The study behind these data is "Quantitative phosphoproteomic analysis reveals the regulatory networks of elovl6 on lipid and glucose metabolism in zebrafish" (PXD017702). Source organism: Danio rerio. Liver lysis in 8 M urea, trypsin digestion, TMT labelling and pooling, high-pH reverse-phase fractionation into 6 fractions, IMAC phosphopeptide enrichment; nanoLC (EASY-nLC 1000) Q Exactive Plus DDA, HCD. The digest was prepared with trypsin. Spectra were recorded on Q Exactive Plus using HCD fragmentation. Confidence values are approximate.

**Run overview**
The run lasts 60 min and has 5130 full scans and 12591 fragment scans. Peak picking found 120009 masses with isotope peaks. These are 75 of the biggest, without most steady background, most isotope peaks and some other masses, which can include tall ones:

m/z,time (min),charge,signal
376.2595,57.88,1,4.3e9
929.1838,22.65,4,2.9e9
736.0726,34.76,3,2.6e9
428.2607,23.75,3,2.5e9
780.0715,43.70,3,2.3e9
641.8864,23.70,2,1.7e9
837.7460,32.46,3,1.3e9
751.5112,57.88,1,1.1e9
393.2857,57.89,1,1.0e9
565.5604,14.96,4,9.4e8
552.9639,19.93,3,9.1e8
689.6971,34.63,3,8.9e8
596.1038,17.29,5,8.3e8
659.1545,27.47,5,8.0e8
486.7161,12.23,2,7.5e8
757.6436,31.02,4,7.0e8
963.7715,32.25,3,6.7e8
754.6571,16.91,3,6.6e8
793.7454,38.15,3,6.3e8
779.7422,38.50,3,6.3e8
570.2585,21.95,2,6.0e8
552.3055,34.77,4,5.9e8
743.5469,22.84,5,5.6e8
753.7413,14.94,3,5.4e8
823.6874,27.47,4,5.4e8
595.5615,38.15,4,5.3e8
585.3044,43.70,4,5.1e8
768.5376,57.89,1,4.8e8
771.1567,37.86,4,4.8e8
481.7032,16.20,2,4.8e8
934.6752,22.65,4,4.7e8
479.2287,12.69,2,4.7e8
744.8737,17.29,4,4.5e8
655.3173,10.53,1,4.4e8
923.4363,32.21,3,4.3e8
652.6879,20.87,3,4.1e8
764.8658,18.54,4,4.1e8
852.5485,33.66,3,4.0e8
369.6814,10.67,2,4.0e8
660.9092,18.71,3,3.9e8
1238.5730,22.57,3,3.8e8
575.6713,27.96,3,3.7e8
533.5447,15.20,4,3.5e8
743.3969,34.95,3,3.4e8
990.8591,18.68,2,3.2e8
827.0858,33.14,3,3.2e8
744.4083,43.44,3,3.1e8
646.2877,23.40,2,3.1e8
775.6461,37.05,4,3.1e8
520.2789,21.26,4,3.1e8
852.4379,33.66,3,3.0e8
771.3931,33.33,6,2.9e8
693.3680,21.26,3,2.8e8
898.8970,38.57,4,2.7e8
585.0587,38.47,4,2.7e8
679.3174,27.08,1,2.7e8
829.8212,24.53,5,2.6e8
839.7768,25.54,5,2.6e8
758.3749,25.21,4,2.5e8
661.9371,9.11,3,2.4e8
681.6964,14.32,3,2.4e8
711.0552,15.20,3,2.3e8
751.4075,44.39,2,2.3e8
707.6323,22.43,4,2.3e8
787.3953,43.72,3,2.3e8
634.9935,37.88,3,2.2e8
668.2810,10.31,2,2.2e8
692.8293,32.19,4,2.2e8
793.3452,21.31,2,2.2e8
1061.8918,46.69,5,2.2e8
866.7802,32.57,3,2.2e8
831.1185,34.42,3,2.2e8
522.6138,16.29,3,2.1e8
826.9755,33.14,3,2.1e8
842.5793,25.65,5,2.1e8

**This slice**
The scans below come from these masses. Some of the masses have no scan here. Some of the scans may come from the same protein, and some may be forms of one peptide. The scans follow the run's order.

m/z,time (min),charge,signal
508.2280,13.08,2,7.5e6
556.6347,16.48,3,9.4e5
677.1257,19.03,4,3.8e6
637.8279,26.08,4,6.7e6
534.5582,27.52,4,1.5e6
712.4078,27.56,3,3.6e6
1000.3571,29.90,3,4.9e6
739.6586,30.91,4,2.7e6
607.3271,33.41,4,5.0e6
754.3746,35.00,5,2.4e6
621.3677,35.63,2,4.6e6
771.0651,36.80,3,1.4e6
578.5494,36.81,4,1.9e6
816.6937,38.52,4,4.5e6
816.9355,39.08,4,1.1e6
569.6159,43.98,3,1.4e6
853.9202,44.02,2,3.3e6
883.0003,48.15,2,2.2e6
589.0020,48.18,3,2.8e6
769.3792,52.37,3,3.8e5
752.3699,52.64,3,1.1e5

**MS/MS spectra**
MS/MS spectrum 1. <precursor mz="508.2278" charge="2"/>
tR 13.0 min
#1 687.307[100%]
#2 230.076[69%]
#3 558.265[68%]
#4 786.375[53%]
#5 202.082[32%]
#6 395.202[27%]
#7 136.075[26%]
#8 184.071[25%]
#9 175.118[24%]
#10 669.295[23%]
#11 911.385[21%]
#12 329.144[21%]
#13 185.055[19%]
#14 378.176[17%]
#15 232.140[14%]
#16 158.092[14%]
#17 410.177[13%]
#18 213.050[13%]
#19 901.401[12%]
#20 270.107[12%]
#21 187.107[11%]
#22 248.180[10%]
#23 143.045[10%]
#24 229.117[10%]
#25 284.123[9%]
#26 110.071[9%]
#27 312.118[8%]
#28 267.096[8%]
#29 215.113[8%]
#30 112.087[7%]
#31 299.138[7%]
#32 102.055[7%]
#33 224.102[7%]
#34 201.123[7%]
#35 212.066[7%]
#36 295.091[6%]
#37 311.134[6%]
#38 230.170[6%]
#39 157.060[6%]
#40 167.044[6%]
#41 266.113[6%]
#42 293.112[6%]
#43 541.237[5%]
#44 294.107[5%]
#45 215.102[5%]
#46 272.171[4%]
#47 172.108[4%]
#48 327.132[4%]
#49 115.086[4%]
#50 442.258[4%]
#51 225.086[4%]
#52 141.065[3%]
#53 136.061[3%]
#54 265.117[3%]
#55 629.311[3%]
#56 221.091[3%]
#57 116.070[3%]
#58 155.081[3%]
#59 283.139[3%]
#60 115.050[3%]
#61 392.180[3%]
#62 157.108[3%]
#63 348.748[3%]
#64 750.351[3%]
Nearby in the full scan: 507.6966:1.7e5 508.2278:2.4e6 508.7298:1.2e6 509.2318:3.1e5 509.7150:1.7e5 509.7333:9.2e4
Putative IDs: {"NDVEYYGR": 0.99}
Peak identities: 687.307: y5 | 230.076: b2 | 558.265: y4 | 786.375: y6 | 202.082: a2 | 395.202: y3 | 136.075: immonium Y | 175.118: y1 | 669.295: y5-18 | 329.144: b3 | 378.176: y3-17 | 232.140: y2 | 158.092: y1-17 | 213.050: b2-17 | 901.401: y7 | 187.107: internal DV-28 | 229.117: internal VE | 312.118: b3-17 | 215.113: y2-17 | 112.087: immonium R-17 | 299.138: internal YY-28 | 102.055: immonium E | 201.123: internal VE-28 | 212.066: b2-18 | 311.134: b3-18 | 293.112: internal EY | 541.237: y4-17 | 215.102: internal DV | 327.132: internal YY | 265.117: internal EY-28 | 221.091: internal YG | 392.180: internal VEY | 157.108: y1-18

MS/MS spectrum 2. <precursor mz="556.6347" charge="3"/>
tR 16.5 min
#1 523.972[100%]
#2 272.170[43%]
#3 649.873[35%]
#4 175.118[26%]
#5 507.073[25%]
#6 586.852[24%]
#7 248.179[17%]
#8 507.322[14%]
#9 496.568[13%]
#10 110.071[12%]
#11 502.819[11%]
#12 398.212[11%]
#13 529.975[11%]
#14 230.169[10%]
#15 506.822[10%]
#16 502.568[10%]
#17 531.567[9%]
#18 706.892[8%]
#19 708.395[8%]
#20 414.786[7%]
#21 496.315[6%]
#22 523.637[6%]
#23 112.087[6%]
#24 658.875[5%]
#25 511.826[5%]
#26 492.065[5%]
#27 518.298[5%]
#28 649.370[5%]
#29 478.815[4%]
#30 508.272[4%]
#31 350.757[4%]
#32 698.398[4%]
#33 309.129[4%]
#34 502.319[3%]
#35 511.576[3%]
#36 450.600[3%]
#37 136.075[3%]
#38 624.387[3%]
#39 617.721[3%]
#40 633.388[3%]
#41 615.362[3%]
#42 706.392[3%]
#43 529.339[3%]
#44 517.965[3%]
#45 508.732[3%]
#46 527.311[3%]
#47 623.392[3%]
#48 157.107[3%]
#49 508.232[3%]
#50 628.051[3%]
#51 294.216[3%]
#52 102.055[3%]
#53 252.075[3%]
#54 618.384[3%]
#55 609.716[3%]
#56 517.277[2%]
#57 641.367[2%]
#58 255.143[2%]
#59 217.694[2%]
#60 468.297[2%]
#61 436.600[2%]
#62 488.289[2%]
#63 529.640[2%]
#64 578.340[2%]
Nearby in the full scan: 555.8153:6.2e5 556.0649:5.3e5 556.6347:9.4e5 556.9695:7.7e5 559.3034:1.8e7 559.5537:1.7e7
Putative IDs: {"(tmt)-K(tmt)LQQTDGS(ph)PR": 0.99}
Peak identities: 523.972: p-98^3 | 272.170: y2 | 649.873: b8-98^2 | 175.118: y1 | 586.852: b6^2 | 398.212: y4-98 | 230.169: intact tag | 414.786: b3^2 | 112.087: immonium R-17 | 478.815: b4^2 | 350.757: b2^2 | 698.398: b9-98^2 | 615.362: b7^2 | 529.339: b5^2 | 157.107: y1-18 | 294.216: b1^2 | 255.143: y2-17 | 578.340: b6-17^2

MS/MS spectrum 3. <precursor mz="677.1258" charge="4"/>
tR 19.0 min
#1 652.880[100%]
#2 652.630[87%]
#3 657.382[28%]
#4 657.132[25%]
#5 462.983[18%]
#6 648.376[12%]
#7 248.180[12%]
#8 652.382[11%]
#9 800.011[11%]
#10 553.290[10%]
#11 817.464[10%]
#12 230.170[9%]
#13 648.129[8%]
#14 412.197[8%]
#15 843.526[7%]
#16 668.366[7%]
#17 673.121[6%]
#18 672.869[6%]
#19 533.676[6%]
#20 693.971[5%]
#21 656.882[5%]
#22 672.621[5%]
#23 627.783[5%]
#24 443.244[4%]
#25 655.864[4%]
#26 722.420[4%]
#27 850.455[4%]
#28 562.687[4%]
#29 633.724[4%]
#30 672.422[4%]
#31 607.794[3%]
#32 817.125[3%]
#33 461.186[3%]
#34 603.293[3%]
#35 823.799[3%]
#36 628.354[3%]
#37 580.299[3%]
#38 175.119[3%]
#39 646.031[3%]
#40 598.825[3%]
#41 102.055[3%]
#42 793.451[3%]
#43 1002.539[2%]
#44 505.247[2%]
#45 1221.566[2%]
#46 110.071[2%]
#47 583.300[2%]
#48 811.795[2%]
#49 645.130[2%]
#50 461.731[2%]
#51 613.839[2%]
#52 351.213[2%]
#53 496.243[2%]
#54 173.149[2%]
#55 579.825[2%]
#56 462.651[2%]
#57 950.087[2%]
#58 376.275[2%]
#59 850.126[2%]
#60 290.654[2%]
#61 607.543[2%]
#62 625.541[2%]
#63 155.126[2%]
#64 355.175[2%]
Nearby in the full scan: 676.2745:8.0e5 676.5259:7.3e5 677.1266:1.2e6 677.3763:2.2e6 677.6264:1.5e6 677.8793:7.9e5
Putative IDs: {"(tmt)-SGS(ph)HENVSPDK(tmt)K(tmt)PQAK(tmt)": 0.55, "(tmt)-S(ph)GSHENVSPDK(tmt)K(tmt)PQAK(tmt)": 0.45}
Peak identities (top candidate): 652.880: p-98^4 M+1 | 652.630: p-98^4 | 462.983: y6^3 | 800.011: y8^2 | 230.170: intact tag | 412.197: b6-98^2 | 843.526: y9^2 | 673.121: p-17^4 M+1 | 672.869: p-17^4 | 533.676: y8^3 | 693.971: y6^2 | 672.621: p-18^4 | 443.244: b3-98 | 722.420: y13^3 | 562.687: y9^3 | 633.724: y11^3 | 672.422: y4 | 461.186: b6^2 | 580.299: b4-98 | 102.055: immonium E | 505.247: b8-98^2 | 1221.566: b10-98 | 110.071: immonium H | 461.731: b7-98^2 | 950.087: y11^2 | 376.275: y1 | 290.654: b4-98^2 | 355.175: b5-98^2

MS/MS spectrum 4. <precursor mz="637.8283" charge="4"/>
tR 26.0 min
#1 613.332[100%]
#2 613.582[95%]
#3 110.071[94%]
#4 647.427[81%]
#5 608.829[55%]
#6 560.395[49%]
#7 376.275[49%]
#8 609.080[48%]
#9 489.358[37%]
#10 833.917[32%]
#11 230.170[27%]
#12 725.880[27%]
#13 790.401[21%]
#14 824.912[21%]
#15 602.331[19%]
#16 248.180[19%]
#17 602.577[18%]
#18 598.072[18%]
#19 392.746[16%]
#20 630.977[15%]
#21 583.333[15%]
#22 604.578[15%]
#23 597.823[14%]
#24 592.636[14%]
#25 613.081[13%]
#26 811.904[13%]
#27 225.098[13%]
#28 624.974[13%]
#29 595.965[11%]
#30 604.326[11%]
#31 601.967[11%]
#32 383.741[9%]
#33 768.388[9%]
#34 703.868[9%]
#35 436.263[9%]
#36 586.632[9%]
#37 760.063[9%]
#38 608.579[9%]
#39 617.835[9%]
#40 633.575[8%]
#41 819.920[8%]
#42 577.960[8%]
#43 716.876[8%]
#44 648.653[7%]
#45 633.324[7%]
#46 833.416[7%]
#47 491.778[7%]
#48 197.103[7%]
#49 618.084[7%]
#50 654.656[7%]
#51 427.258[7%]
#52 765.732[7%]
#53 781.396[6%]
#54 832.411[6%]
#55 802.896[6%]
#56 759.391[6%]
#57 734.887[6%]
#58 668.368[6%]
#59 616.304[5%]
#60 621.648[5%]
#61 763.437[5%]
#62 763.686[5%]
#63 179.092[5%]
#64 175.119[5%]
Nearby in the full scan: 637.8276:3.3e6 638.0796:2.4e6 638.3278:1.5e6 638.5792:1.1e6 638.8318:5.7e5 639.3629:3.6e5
Putative IDs: {"(tmt)-FTSNEK(tmt)TS(ph)DESHSAIK(tmt)": 0.50, "(tmt)-FTSNEK(tmt)T(ph)SDESHSAIK(tmt)": 0.15, "(tmt)-FTS(ph)NEK(tmt)TSDESHSAIK(tmt)": 0.10, "(tmt)-FTSNEK(tmt)TSDES(ph)HSAIK(tmt)": 0.10}
Peak identities (top candidate): 613.332: p-98^4 | 613.582: p-98^4 M+1 | 110.071: immonium H | 647.427: y4 | 560.395: y3 | 376.275: y1 | 489.358: y2 | 833.917: b11-98^2 | 230.170: intact tag | 725.880: b9-98^2 | 392.746: y5^2 | 583.333: b6^2 | 225.098: internal SH | 383.741: y5-18^2 | 436.263: y6^2 | 633.575: p-17^4 | 633.324: p-18^4 | 491.778: y7-18^2 | 197.103: internal SH-28 | 427.258: y6-18^2 | 668.368: b8-98^2

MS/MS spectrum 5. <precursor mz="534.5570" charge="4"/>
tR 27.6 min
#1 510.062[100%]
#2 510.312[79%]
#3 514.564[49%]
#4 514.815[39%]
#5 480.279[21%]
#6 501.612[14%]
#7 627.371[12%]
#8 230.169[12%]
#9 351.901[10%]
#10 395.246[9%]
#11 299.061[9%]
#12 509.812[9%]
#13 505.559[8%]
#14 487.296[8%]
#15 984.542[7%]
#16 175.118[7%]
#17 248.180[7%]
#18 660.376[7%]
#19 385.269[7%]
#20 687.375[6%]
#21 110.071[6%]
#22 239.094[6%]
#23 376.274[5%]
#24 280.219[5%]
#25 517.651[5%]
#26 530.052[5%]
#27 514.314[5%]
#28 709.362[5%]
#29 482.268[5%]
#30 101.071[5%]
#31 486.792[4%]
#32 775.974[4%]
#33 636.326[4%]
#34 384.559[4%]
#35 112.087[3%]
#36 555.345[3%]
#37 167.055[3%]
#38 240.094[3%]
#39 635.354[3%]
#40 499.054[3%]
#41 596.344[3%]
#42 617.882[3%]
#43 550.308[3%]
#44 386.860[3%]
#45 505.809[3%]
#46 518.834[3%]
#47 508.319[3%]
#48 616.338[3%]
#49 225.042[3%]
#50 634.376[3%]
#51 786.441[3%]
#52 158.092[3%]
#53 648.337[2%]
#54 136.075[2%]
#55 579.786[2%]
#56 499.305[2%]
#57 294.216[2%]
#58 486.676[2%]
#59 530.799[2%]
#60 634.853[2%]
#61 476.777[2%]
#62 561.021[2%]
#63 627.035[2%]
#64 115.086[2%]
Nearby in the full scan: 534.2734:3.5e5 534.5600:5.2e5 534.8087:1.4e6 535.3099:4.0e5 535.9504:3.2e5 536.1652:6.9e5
Putative IDs: {"(tmt)-K(tmt)LS(ph)QRPTVAELQAR": 0.98}
Peak identities: 510.062: p-98^4 | 510.312: p-98^4 M+1 | 230.169: intact tag | 487.296: y4 | 984.542: y9 | 175.118: y1 | 385.269: b3-98^2 | 687.375: y6 | 530.052: p-18^4 | 101.071: immonium Q | 775.974: b10-98^2 | 384.559: b5^3 | 112.087: immonium R-17 | 635.354: y11^2 M+1 | 550.308: b10^3 | 616.338: y5 | 786.441: y7 | 158.092: y1-17 | 294.216: b1^2 | 634.853: y11^2

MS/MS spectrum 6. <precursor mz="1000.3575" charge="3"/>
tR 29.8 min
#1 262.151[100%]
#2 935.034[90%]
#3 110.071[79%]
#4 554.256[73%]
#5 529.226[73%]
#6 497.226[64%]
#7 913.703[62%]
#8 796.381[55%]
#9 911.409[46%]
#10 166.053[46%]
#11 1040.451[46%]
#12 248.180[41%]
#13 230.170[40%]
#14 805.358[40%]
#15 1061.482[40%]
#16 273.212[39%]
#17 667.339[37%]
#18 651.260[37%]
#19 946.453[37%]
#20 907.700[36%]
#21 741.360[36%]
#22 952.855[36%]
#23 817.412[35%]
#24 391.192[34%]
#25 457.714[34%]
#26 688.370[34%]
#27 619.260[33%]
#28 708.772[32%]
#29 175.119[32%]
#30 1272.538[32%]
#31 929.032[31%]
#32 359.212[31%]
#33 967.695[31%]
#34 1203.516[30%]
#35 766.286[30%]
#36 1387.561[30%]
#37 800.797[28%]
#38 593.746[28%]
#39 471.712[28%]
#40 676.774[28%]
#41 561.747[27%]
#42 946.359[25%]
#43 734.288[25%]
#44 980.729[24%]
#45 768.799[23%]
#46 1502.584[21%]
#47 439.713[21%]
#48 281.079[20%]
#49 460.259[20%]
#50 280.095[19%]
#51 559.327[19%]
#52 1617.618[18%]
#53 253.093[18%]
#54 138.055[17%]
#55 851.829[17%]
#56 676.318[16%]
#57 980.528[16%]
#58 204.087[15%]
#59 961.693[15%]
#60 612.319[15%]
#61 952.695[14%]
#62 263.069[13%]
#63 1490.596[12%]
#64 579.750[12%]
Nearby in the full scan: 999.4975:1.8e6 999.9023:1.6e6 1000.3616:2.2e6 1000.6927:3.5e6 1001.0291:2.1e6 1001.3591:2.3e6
Putative IDs: {"(tmt)-ETM(ox)S(ph)EHDEDDDS(ph)YEDEIYESR": 0.95}
Peak identities: 262.151: y2 | 110.071: immonium H | 554.256: y4 | 529.226: b7-98^2 | 796.381: y6 | 911.409: y7 | 1040.451: y8 | 230.170: intact tag | 805.358: b5-98 | 667.339: y5 | 651.260: b9-98^2 | 391.192: y3 | 708.772: b10-98^2 | 175.119: y1 | 1272.538: y10-98 | 359.212: b1 | 967.695: p-98^3 | 1203.516: y9 | 766.286: b11-98^2 | 1387.561: y11-98 | 593.746: b8-98^2 | 471.712: b6-98^2 | 1502.584: y12-98 | 460.259: b2 | 1617.618: y13-98 | 253.093: internal HD | 676.318: b4-98

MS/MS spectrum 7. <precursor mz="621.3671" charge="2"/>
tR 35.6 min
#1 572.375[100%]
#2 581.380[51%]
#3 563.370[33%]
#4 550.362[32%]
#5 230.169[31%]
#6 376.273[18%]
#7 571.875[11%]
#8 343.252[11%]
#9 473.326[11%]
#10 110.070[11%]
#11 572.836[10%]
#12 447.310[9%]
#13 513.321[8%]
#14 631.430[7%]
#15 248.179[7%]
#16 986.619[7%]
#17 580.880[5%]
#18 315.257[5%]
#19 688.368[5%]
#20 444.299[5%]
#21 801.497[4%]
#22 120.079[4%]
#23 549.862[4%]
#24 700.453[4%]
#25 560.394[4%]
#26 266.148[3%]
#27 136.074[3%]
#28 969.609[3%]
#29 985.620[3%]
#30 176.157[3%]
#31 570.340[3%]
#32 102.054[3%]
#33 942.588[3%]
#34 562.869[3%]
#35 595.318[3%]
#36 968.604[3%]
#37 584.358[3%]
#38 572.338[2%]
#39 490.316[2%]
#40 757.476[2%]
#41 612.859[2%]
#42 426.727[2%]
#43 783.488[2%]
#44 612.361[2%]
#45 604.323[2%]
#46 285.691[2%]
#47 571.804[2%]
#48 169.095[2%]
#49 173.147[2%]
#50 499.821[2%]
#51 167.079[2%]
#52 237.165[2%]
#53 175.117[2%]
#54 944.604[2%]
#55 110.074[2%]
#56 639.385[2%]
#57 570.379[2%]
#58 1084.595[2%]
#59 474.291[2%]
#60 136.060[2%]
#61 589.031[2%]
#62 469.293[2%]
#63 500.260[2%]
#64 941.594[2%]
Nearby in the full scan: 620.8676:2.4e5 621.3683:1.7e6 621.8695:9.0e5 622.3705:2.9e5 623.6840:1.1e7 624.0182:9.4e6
Putative IDs: {"(tmt)-LTS(ph)AIAK(tmt)": 0.99}
Peak identities: 572.375: p-98^2 | 230.169: intact tag | 376.273: y1 | 343.252: b1 | 447.310: y2 | 513.321: b3-98 | 631.430: y4 | 315.257: a1 | 444.299: b2 | 801.497: y6-98 | 700.453: y5-98 | 560.394: y3 | 584.358: b4-98 | 612.859: p-18^2 M+1 | 612.361: p-18^2

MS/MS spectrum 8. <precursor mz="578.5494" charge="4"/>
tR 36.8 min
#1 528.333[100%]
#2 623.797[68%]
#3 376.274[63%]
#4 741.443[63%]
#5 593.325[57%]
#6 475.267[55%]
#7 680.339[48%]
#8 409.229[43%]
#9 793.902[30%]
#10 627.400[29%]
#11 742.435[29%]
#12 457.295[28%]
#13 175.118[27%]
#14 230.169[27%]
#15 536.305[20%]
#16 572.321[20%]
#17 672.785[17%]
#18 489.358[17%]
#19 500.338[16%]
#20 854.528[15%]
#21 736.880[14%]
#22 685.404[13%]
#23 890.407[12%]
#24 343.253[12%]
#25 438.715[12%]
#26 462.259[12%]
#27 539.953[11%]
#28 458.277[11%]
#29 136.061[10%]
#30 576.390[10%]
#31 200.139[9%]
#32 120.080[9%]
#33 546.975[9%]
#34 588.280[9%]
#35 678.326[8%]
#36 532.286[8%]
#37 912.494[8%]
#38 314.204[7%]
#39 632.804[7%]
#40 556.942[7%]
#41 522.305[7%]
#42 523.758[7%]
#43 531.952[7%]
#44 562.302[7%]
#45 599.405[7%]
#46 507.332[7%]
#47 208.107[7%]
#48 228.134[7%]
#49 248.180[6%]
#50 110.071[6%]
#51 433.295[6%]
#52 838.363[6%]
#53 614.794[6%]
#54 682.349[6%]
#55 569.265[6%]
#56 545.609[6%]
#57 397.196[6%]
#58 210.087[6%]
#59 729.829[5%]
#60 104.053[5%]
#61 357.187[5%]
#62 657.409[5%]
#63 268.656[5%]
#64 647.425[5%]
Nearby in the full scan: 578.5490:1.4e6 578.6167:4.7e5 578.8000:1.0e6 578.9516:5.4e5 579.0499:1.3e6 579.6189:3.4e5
Putative IDs: {"(tmt)-LNAVNLIAERPDS(ph)AEPHR": 0.99}
Peak identities: 528.333: b3 | 623.797: y11-98^2 | 741.443: b5 | 680.339: y12-98^2 | 409.229: y3 | 793.902: y14-98^2 | 627.400: b4 | 457.295: b2 | 175.118: y1 | 230.169: intact tag | 672.785: y11^2 | 500.338: a3 | 854.528: b6 | 736.880: y13-98^2 | 890.407: y8-98 | 343.253: b1 | 200.139: internal NL-28 | 588.280: y10-98^2 | 678.326: y6-98 | 523.758: y9-98^2 | 599.405: a4 | 228.134: internal NL | 110.071: immonium H | 357.187: internal AER

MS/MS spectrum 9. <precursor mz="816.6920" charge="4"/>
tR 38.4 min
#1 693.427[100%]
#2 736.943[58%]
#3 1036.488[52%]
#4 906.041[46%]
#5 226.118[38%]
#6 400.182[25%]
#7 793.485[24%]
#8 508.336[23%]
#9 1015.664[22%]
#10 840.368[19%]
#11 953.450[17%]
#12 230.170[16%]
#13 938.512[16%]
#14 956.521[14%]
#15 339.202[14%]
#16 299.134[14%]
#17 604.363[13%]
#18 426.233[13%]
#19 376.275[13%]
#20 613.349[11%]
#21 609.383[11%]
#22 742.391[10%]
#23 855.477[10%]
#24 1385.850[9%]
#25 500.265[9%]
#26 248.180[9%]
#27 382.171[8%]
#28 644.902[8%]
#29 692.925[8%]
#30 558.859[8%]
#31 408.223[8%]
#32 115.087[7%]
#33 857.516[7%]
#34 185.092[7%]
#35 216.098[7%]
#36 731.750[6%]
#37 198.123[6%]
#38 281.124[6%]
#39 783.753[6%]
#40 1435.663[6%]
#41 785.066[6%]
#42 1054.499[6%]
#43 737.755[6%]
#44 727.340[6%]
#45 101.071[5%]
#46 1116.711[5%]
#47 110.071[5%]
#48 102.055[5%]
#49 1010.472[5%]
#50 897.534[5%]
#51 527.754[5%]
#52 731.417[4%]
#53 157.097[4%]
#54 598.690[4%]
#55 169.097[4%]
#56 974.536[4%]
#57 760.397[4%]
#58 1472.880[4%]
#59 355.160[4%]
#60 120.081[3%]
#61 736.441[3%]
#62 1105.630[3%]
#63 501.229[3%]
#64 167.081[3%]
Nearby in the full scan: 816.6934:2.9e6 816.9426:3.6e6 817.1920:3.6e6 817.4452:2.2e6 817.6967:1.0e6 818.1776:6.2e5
Putative IDs: {"(tmt)-SNS(ph)LELTPSNTPQLSPATTPANK(tmt)K(tmt)": 0.55, "(tmt)-S(ph)NSLELTPSNTPQLSPATTPANK(tmt)K(tmt)": 0.40}
Peak identities (top candidate): 693.427: y9^2 | 736.943: y10^2 | 1036.488: b7-18 | 906.041: y13^2 | 226.118: internal PQ | 400.182: internal TPSN | 793.485: y11^2 | 508.336: y5^2 | 1015.664: y5 | 840.368: b5 | 953.450: b6 | 230.170: intact tag | 956.521: b7-98 | 339.202: internal PQL | 299.134: internal PSN | 604.363: y13^3 | 426.233: internal PQLS | 376.275: y1 | 613.349: b4-98 | 609.383: y7^2 | 742.391: b5-98 | 855.477: b6-98 | 1385.850: y9 | 500.265: b3-98 | 644.902: y8^2 | 558.859: y6^2 | 857.516: y12^2 | 185.092: internal PS | 216.098: internal NT | 198.123: internal PQ-28 | 281.124: internal PSN-18 | 1435.663: b11-18 | 1054.499: b7 | 101.071: immonium Q | 1116.711: y6 | 102.055: immonium E | 897.534: y13-17^2 | 157.097: internal PS-28 | 169.097: internal PA | 1472.880: y10 | 1105.630: y17^2 | 167.081: internal PS-18

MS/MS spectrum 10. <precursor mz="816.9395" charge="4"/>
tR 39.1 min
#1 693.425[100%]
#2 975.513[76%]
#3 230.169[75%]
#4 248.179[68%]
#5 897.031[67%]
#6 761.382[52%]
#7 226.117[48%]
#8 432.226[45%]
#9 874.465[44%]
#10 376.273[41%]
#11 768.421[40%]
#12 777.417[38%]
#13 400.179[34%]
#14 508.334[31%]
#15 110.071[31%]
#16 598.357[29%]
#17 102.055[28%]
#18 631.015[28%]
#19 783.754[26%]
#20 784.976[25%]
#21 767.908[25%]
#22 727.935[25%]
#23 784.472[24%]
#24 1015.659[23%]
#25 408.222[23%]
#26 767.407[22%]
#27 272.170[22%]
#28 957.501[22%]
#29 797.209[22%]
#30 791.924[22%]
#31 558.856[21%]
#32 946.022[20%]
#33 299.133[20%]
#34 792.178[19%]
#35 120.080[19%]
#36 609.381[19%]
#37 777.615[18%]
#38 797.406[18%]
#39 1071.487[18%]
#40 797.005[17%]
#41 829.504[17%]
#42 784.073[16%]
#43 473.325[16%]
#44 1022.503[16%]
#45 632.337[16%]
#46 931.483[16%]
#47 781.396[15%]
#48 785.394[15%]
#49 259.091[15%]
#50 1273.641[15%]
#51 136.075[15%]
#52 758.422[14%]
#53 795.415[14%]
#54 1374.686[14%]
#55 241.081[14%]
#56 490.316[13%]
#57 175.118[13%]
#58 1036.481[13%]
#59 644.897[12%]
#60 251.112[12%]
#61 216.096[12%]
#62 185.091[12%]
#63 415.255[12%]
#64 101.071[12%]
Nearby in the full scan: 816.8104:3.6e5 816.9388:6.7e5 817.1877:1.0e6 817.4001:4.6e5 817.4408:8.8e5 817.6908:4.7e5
Putative IDs: {"(tmt)-SN(deam)SLELTPSNTPQLS(ph)PATTPANK(tmt)K(tmt)": 0.90}
Peak identities: 693.425: y9^2 | 975.513: b7 | 230.169: intact tag | 897.031: y13-98^2 | 761.382: b5 | 226.117: internal PQ | 432.226: b2 | 874.465: b6 | 376.273: y1 | 400.179: internal TPSN | 508.334: y5^2 | 102.055: immonium E | 631.015: y13^3 | 784.976: y11-98^2 M+1 | 727.935: y10-98^2 | 784.472: y11-98^2 | 1015.659: y5 | 957.501: b7-18 | 558.856: y6^2 | 946.022: y13^2 | 299.133: internal PSN | 609.381: y7^2 | 632.337: b4 | 1273.641: b10 | 1374.686: b11 | 644.897: y8^2 | 216.096: internal NT | 185.091: internal PS | 101.071: immonium Q

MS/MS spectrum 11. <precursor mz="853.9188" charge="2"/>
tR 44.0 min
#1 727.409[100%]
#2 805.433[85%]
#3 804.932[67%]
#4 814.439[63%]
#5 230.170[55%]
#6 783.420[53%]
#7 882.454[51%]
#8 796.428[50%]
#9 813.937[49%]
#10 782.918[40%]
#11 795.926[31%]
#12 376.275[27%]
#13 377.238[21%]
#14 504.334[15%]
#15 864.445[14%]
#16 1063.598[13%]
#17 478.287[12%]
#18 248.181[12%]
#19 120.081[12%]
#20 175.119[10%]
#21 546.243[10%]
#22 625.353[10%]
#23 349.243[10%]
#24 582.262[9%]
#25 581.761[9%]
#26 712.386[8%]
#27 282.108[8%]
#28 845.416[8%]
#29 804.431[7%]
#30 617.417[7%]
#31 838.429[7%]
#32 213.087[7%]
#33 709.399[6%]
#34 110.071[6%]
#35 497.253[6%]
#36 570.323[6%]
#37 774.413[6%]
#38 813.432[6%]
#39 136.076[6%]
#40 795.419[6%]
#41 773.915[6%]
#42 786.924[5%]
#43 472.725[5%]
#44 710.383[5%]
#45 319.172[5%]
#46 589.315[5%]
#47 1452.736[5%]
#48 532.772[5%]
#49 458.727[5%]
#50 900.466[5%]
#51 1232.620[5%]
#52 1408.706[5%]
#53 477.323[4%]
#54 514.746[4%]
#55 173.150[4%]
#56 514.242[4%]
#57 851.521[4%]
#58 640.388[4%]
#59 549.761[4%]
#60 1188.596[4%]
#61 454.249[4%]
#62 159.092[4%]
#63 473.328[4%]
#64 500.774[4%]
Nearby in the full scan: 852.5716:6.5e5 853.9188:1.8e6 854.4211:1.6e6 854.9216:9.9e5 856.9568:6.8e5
Putative IDs: {"(tmt)-FTFSTS(ph)PPLTSGR": 0.95}
Peak identities: 727.409: y7 | 805.433: p-98^2 M+1 | 804.932: p-98^2 | 230.170: intact tag | 882.454: b6-98 | 796.428: y8-98 | 377.238: b1 | 478.287: b2 | 120.081: immonium F | 175.119: y1 | 625.353: b3 | 349.243: a1 | 712.386: b4 | 709.399: y7-18 | 813.432: b5 | 795.419: b5-18 | 710.383: y7-17 | 319.172: y3 | 1232.620: y12-98

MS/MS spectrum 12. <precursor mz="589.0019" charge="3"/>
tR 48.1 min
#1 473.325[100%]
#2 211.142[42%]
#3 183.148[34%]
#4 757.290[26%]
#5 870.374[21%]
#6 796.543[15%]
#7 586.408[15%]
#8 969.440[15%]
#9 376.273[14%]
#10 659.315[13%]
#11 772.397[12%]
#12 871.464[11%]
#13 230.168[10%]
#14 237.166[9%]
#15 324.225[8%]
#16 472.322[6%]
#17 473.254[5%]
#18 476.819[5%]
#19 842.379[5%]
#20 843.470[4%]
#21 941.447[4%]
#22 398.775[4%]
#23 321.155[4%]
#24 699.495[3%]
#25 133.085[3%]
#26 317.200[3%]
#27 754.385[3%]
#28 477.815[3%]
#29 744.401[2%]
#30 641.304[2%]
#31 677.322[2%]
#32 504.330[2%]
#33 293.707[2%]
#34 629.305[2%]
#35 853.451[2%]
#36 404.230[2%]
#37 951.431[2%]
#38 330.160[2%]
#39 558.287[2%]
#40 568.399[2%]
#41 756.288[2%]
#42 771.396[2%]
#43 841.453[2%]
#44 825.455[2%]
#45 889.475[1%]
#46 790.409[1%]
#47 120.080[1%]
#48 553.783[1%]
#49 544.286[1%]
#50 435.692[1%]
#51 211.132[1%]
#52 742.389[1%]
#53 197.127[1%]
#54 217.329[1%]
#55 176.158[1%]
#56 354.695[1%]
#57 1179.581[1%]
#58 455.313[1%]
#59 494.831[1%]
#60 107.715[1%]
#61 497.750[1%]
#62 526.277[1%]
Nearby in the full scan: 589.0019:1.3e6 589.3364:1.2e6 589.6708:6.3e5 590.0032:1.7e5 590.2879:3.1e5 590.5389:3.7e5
Putative IDs: {"(tmt)-SSS(ph)ADLVPLLPK(tmt)": 0.95}
Peak identities: 473.325: y2 | 211.142: internal PL | 183.148: internal PL-28 | 757.290: b5 | 870.374: b6 | 796.543: y5 | 586.408: y3 | 969.440: b7 | 376.273: y1 | 659.315: b5-98 | 772.397: b6-98 | 871.464: b7-98 | 230.168: intact tag | 237.166: y2^2 | 324.225: internal PLL | 473.254: b3-98 | 842.379: a6 | 941.447: a7 | 398.775: y5^2 | 699.495: y4 | 317.200: b1 | 293.707: y3^2 | 404.230: b2 | 951.431: b7-18 | 568.399: y3-18 | 544.286: b4-98 | 197.127: internal VP | 1179.581: b9 | 455.313: y2-18

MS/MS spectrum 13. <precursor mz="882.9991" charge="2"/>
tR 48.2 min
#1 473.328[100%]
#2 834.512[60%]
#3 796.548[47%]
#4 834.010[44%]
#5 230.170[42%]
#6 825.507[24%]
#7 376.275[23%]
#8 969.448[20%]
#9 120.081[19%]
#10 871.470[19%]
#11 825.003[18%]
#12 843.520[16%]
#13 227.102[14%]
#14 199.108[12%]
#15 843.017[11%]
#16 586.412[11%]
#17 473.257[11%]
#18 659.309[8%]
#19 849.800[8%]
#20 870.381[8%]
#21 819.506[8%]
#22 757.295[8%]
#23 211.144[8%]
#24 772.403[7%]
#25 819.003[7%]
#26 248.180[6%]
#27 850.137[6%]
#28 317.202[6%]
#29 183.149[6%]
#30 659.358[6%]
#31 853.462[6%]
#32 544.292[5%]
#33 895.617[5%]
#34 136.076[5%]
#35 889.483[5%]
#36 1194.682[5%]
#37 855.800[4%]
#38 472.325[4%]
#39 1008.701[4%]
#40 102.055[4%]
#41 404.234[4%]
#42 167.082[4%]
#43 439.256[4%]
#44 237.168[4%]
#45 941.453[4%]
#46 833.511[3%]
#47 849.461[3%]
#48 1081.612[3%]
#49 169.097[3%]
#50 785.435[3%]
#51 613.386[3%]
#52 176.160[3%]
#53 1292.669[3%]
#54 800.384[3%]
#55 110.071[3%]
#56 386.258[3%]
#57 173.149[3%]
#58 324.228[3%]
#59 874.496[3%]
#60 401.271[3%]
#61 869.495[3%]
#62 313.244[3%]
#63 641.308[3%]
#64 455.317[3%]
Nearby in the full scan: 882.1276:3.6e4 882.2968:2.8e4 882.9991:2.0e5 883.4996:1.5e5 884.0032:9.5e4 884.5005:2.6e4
The same neutral mass as scan 12, in a different charge state and at about the same time. Shared peaks include scan 12's b2, b5, b6, b7, y1, y2, y3 and y5.
Putative IDs: {"(tmt)-SSS(ph)ADLVPLLPK(tmt)": 0.95}
Peak identities: 473.328: y2 | 834.512: p-98^2 M+1 | 796.548: y5 | 834.010: p-98^2 | 230.170: intact tag | 376.275: y1 | 969.448: b7 | 871.470: b7-98 | 586.412: y3 | 473.257: b3-98 | 870.381: b6 | 757.295: b5 | 211.144: internal PL | 772.403: b6-98 | 317.202: b1 | 183.149: internal PL-28 | 544.292: b4-98 | 895.617: y6 | 1194.682: b10-98 | 1008.701: y7 | 404.234: b2 | 941.453: a7 | 1081.612: b9-98 | 1292.669: b10 | 324.228: internal PLL | 455.317: y2-18

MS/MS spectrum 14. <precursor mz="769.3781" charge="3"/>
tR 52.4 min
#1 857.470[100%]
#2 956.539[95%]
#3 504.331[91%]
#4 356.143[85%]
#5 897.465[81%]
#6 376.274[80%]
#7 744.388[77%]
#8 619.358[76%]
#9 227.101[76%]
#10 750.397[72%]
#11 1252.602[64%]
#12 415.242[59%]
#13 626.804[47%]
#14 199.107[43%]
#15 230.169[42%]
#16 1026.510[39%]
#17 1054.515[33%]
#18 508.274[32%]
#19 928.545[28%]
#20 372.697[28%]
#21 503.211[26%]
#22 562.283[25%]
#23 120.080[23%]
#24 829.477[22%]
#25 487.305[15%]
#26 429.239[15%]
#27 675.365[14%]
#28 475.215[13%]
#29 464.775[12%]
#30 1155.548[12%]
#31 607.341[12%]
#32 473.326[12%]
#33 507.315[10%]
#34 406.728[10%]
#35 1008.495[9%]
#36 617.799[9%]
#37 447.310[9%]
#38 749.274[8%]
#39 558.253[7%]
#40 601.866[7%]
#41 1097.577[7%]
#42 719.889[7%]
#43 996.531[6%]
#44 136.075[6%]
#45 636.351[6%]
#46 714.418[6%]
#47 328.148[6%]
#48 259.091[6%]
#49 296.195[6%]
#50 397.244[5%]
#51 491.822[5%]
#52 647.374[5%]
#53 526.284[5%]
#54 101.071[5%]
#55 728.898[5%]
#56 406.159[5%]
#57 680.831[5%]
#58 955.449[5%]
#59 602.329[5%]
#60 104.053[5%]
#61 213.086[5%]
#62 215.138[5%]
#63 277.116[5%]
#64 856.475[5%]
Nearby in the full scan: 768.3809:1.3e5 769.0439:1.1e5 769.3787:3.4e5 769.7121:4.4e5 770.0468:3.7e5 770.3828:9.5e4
Putative IDs: {"(tmt)-MSNLS(ph)LVPEEFMDQK(tmt)": 0.99}
Peak identities: 857.470: b6-98 | 956.539: b7-98 | 504.331: y2 | 356.143: internal PEE | 897.465: y5 | 376.274: y1 | 744.388: b5-98 | 619.358: y3 | 227.101: internal PE | 750.397: y4 | 1252.602: y8 | 626.804: y8^2 | 199.107: internal PE-28 | 230.169: intact tag | 1026.510: y6 | 1054.515: b7 | 503.211: internal PEEF | 562.283: b3 | 120.080: immonium F | 487.305: y2-17 | 675.365: b4 | 1155.548: y7 | 1008.495: y6-18 | 617.799: y8-18^2 | 749.274: internal PEEFMD | 259.091: internal EE | 647.374: a4 | 101.071: immonium Q | 406.159: internal EEF | 955.449: b6 | 602.329: y3-17 | 104.053: immonium M | 277.116: internal EF

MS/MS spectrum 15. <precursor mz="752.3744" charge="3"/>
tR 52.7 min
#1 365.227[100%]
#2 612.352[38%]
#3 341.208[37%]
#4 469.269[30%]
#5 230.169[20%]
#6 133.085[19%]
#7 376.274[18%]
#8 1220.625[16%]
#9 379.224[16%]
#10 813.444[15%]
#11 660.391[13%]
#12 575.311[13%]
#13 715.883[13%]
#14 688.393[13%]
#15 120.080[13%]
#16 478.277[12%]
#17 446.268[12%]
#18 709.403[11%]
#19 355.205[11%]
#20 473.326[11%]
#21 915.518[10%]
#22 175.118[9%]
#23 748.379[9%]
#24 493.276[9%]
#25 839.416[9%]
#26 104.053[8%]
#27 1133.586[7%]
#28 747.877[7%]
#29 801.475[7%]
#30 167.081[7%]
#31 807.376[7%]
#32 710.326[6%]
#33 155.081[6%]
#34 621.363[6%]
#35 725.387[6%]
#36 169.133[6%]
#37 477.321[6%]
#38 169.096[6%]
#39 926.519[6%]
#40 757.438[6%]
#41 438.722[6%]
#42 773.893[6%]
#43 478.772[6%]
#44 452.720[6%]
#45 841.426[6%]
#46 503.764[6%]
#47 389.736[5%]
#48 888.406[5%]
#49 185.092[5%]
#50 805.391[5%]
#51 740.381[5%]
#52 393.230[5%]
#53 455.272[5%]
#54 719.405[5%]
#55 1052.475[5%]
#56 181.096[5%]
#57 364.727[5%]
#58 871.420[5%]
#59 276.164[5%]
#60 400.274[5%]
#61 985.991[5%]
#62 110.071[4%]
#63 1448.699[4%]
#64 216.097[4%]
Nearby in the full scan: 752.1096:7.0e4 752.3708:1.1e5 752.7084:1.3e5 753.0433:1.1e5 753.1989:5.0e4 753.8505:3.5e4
Putative IDs: {"(tmt)-AVET(ph)PPMSSMNLLEGLTR": 0.99}
Peak identities: 612.352: b4-98 | 230.169: intact tag | 1220.625: y11 | 575.311: y5 | 688.393: y6 | 446.268: y4 | 709.403: b5-98 | 915.518: y8 | 175.118: y1 | 104.053: immonium M | 1133.586: y10 | 801.475: y7 | 807.376: b5 | 710.326: b4 | 276.164: y2 | 400.274: b2 | 1448.699: y13

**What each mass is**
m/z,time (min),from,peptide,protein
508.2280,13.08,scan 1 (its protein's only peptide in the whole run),NDVEYYGR,sorbs1 (rests on one peptide)
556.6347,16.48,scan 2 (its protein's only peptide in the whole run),(tmt)-K(tmt)LQQTDGS(ph)PR,si:ch211-288g17.3 (rests on one peptide)
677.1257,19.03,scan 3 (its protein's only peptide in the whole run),(tmt)-SGS(ph)HENVSPDK(tmt)K(tmt)PQAK(tmt) (site uncertain),rgs18 (rests on one peptide)
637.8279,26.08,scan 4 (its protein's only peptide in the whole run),(tmt)-FTSNEK(tmt)TS(ph)DESHSAIK(tmt) (site uncertain),c8a (rests on one peptide)
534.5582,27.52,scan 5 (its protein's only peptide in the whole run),(tmt)-K(tmt)LS(ph)QRPTVAELQAR,phactr4b (rests on one peptide)
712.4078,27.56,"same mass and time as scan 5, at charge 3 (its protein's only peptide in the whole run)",(tmt)-K(tmt)LS(ph)QRPTVAELQAR,phactr4b (rests on one peptide)
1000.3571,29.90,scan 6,(tmt)-ETM(ox)S(ph)EHDEDDDS(ph)YEDEIYESR,tjp1b
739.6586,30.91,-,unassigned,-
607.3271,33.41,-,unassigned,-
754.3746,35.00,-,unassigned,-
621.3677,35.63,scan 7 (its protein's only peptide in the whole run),(tmt)-LTS(ph)AIAK(tmt),cand1 (rests on one peptide)
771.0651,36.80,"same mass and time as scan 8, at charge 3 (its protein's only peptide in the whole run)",(tmt)-LNAVNLIAERPDS(ph)AEPHR,spice1 (rests on one peptide)
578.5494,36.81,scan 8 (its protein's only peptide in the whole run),(tmt)-LNAVNLIAERPDS(ph)AEPHR,spice1 (rests on one peptide)
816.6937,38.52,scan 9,(tmt)-SNS(ph)LELTPSNTPQLSPATTPANK(tmt)K(tmt) (site uncertain),gapvd1
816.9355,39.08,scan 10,(tmt)-SN(deam)SLELTPSNTPQLS(ph)PATTPANK(tmt)K(tmt),gapvd1
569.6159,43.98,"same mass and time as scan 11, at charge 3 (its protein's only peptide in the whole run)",(tmt)-FTFSTS(ph)PPLTSGR,gata4 (rests on one peptide)
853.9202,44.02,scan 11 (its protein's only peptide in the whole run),(tmt)-FTFSTS(ph)PPLTSGR,gata4 (rests on one peptide)
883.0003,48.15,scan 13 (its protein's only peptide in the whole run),(tmt)-SSS(ph)ADLVPLLPK(tmt),tnrc6c2 (rests on one peptide)
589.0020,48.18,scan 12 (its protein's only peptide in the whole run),(tmt)-SSS(ph)ADLVPLLPK(tmt),tnrc6c2 (rests on one peptide)
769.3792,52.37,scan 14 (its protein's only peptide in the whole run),(tmt)-MSNLS(ph)LVPEEFMDQK(tmt),sult2st2 (rests on one peptide)
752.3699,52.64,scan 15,(tmt)-AVET(ph)PPMSSMNLLEGLTR,gapvd1

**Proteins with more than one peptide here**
- Scans 9, 10 and 15: 2 peptides of GTPase-activating protein and VPS9 domain-containing protein 1 (gapvd1, A0A8M3B237). These scans cover residues 387-404 and 453-476 of its 1484 residues.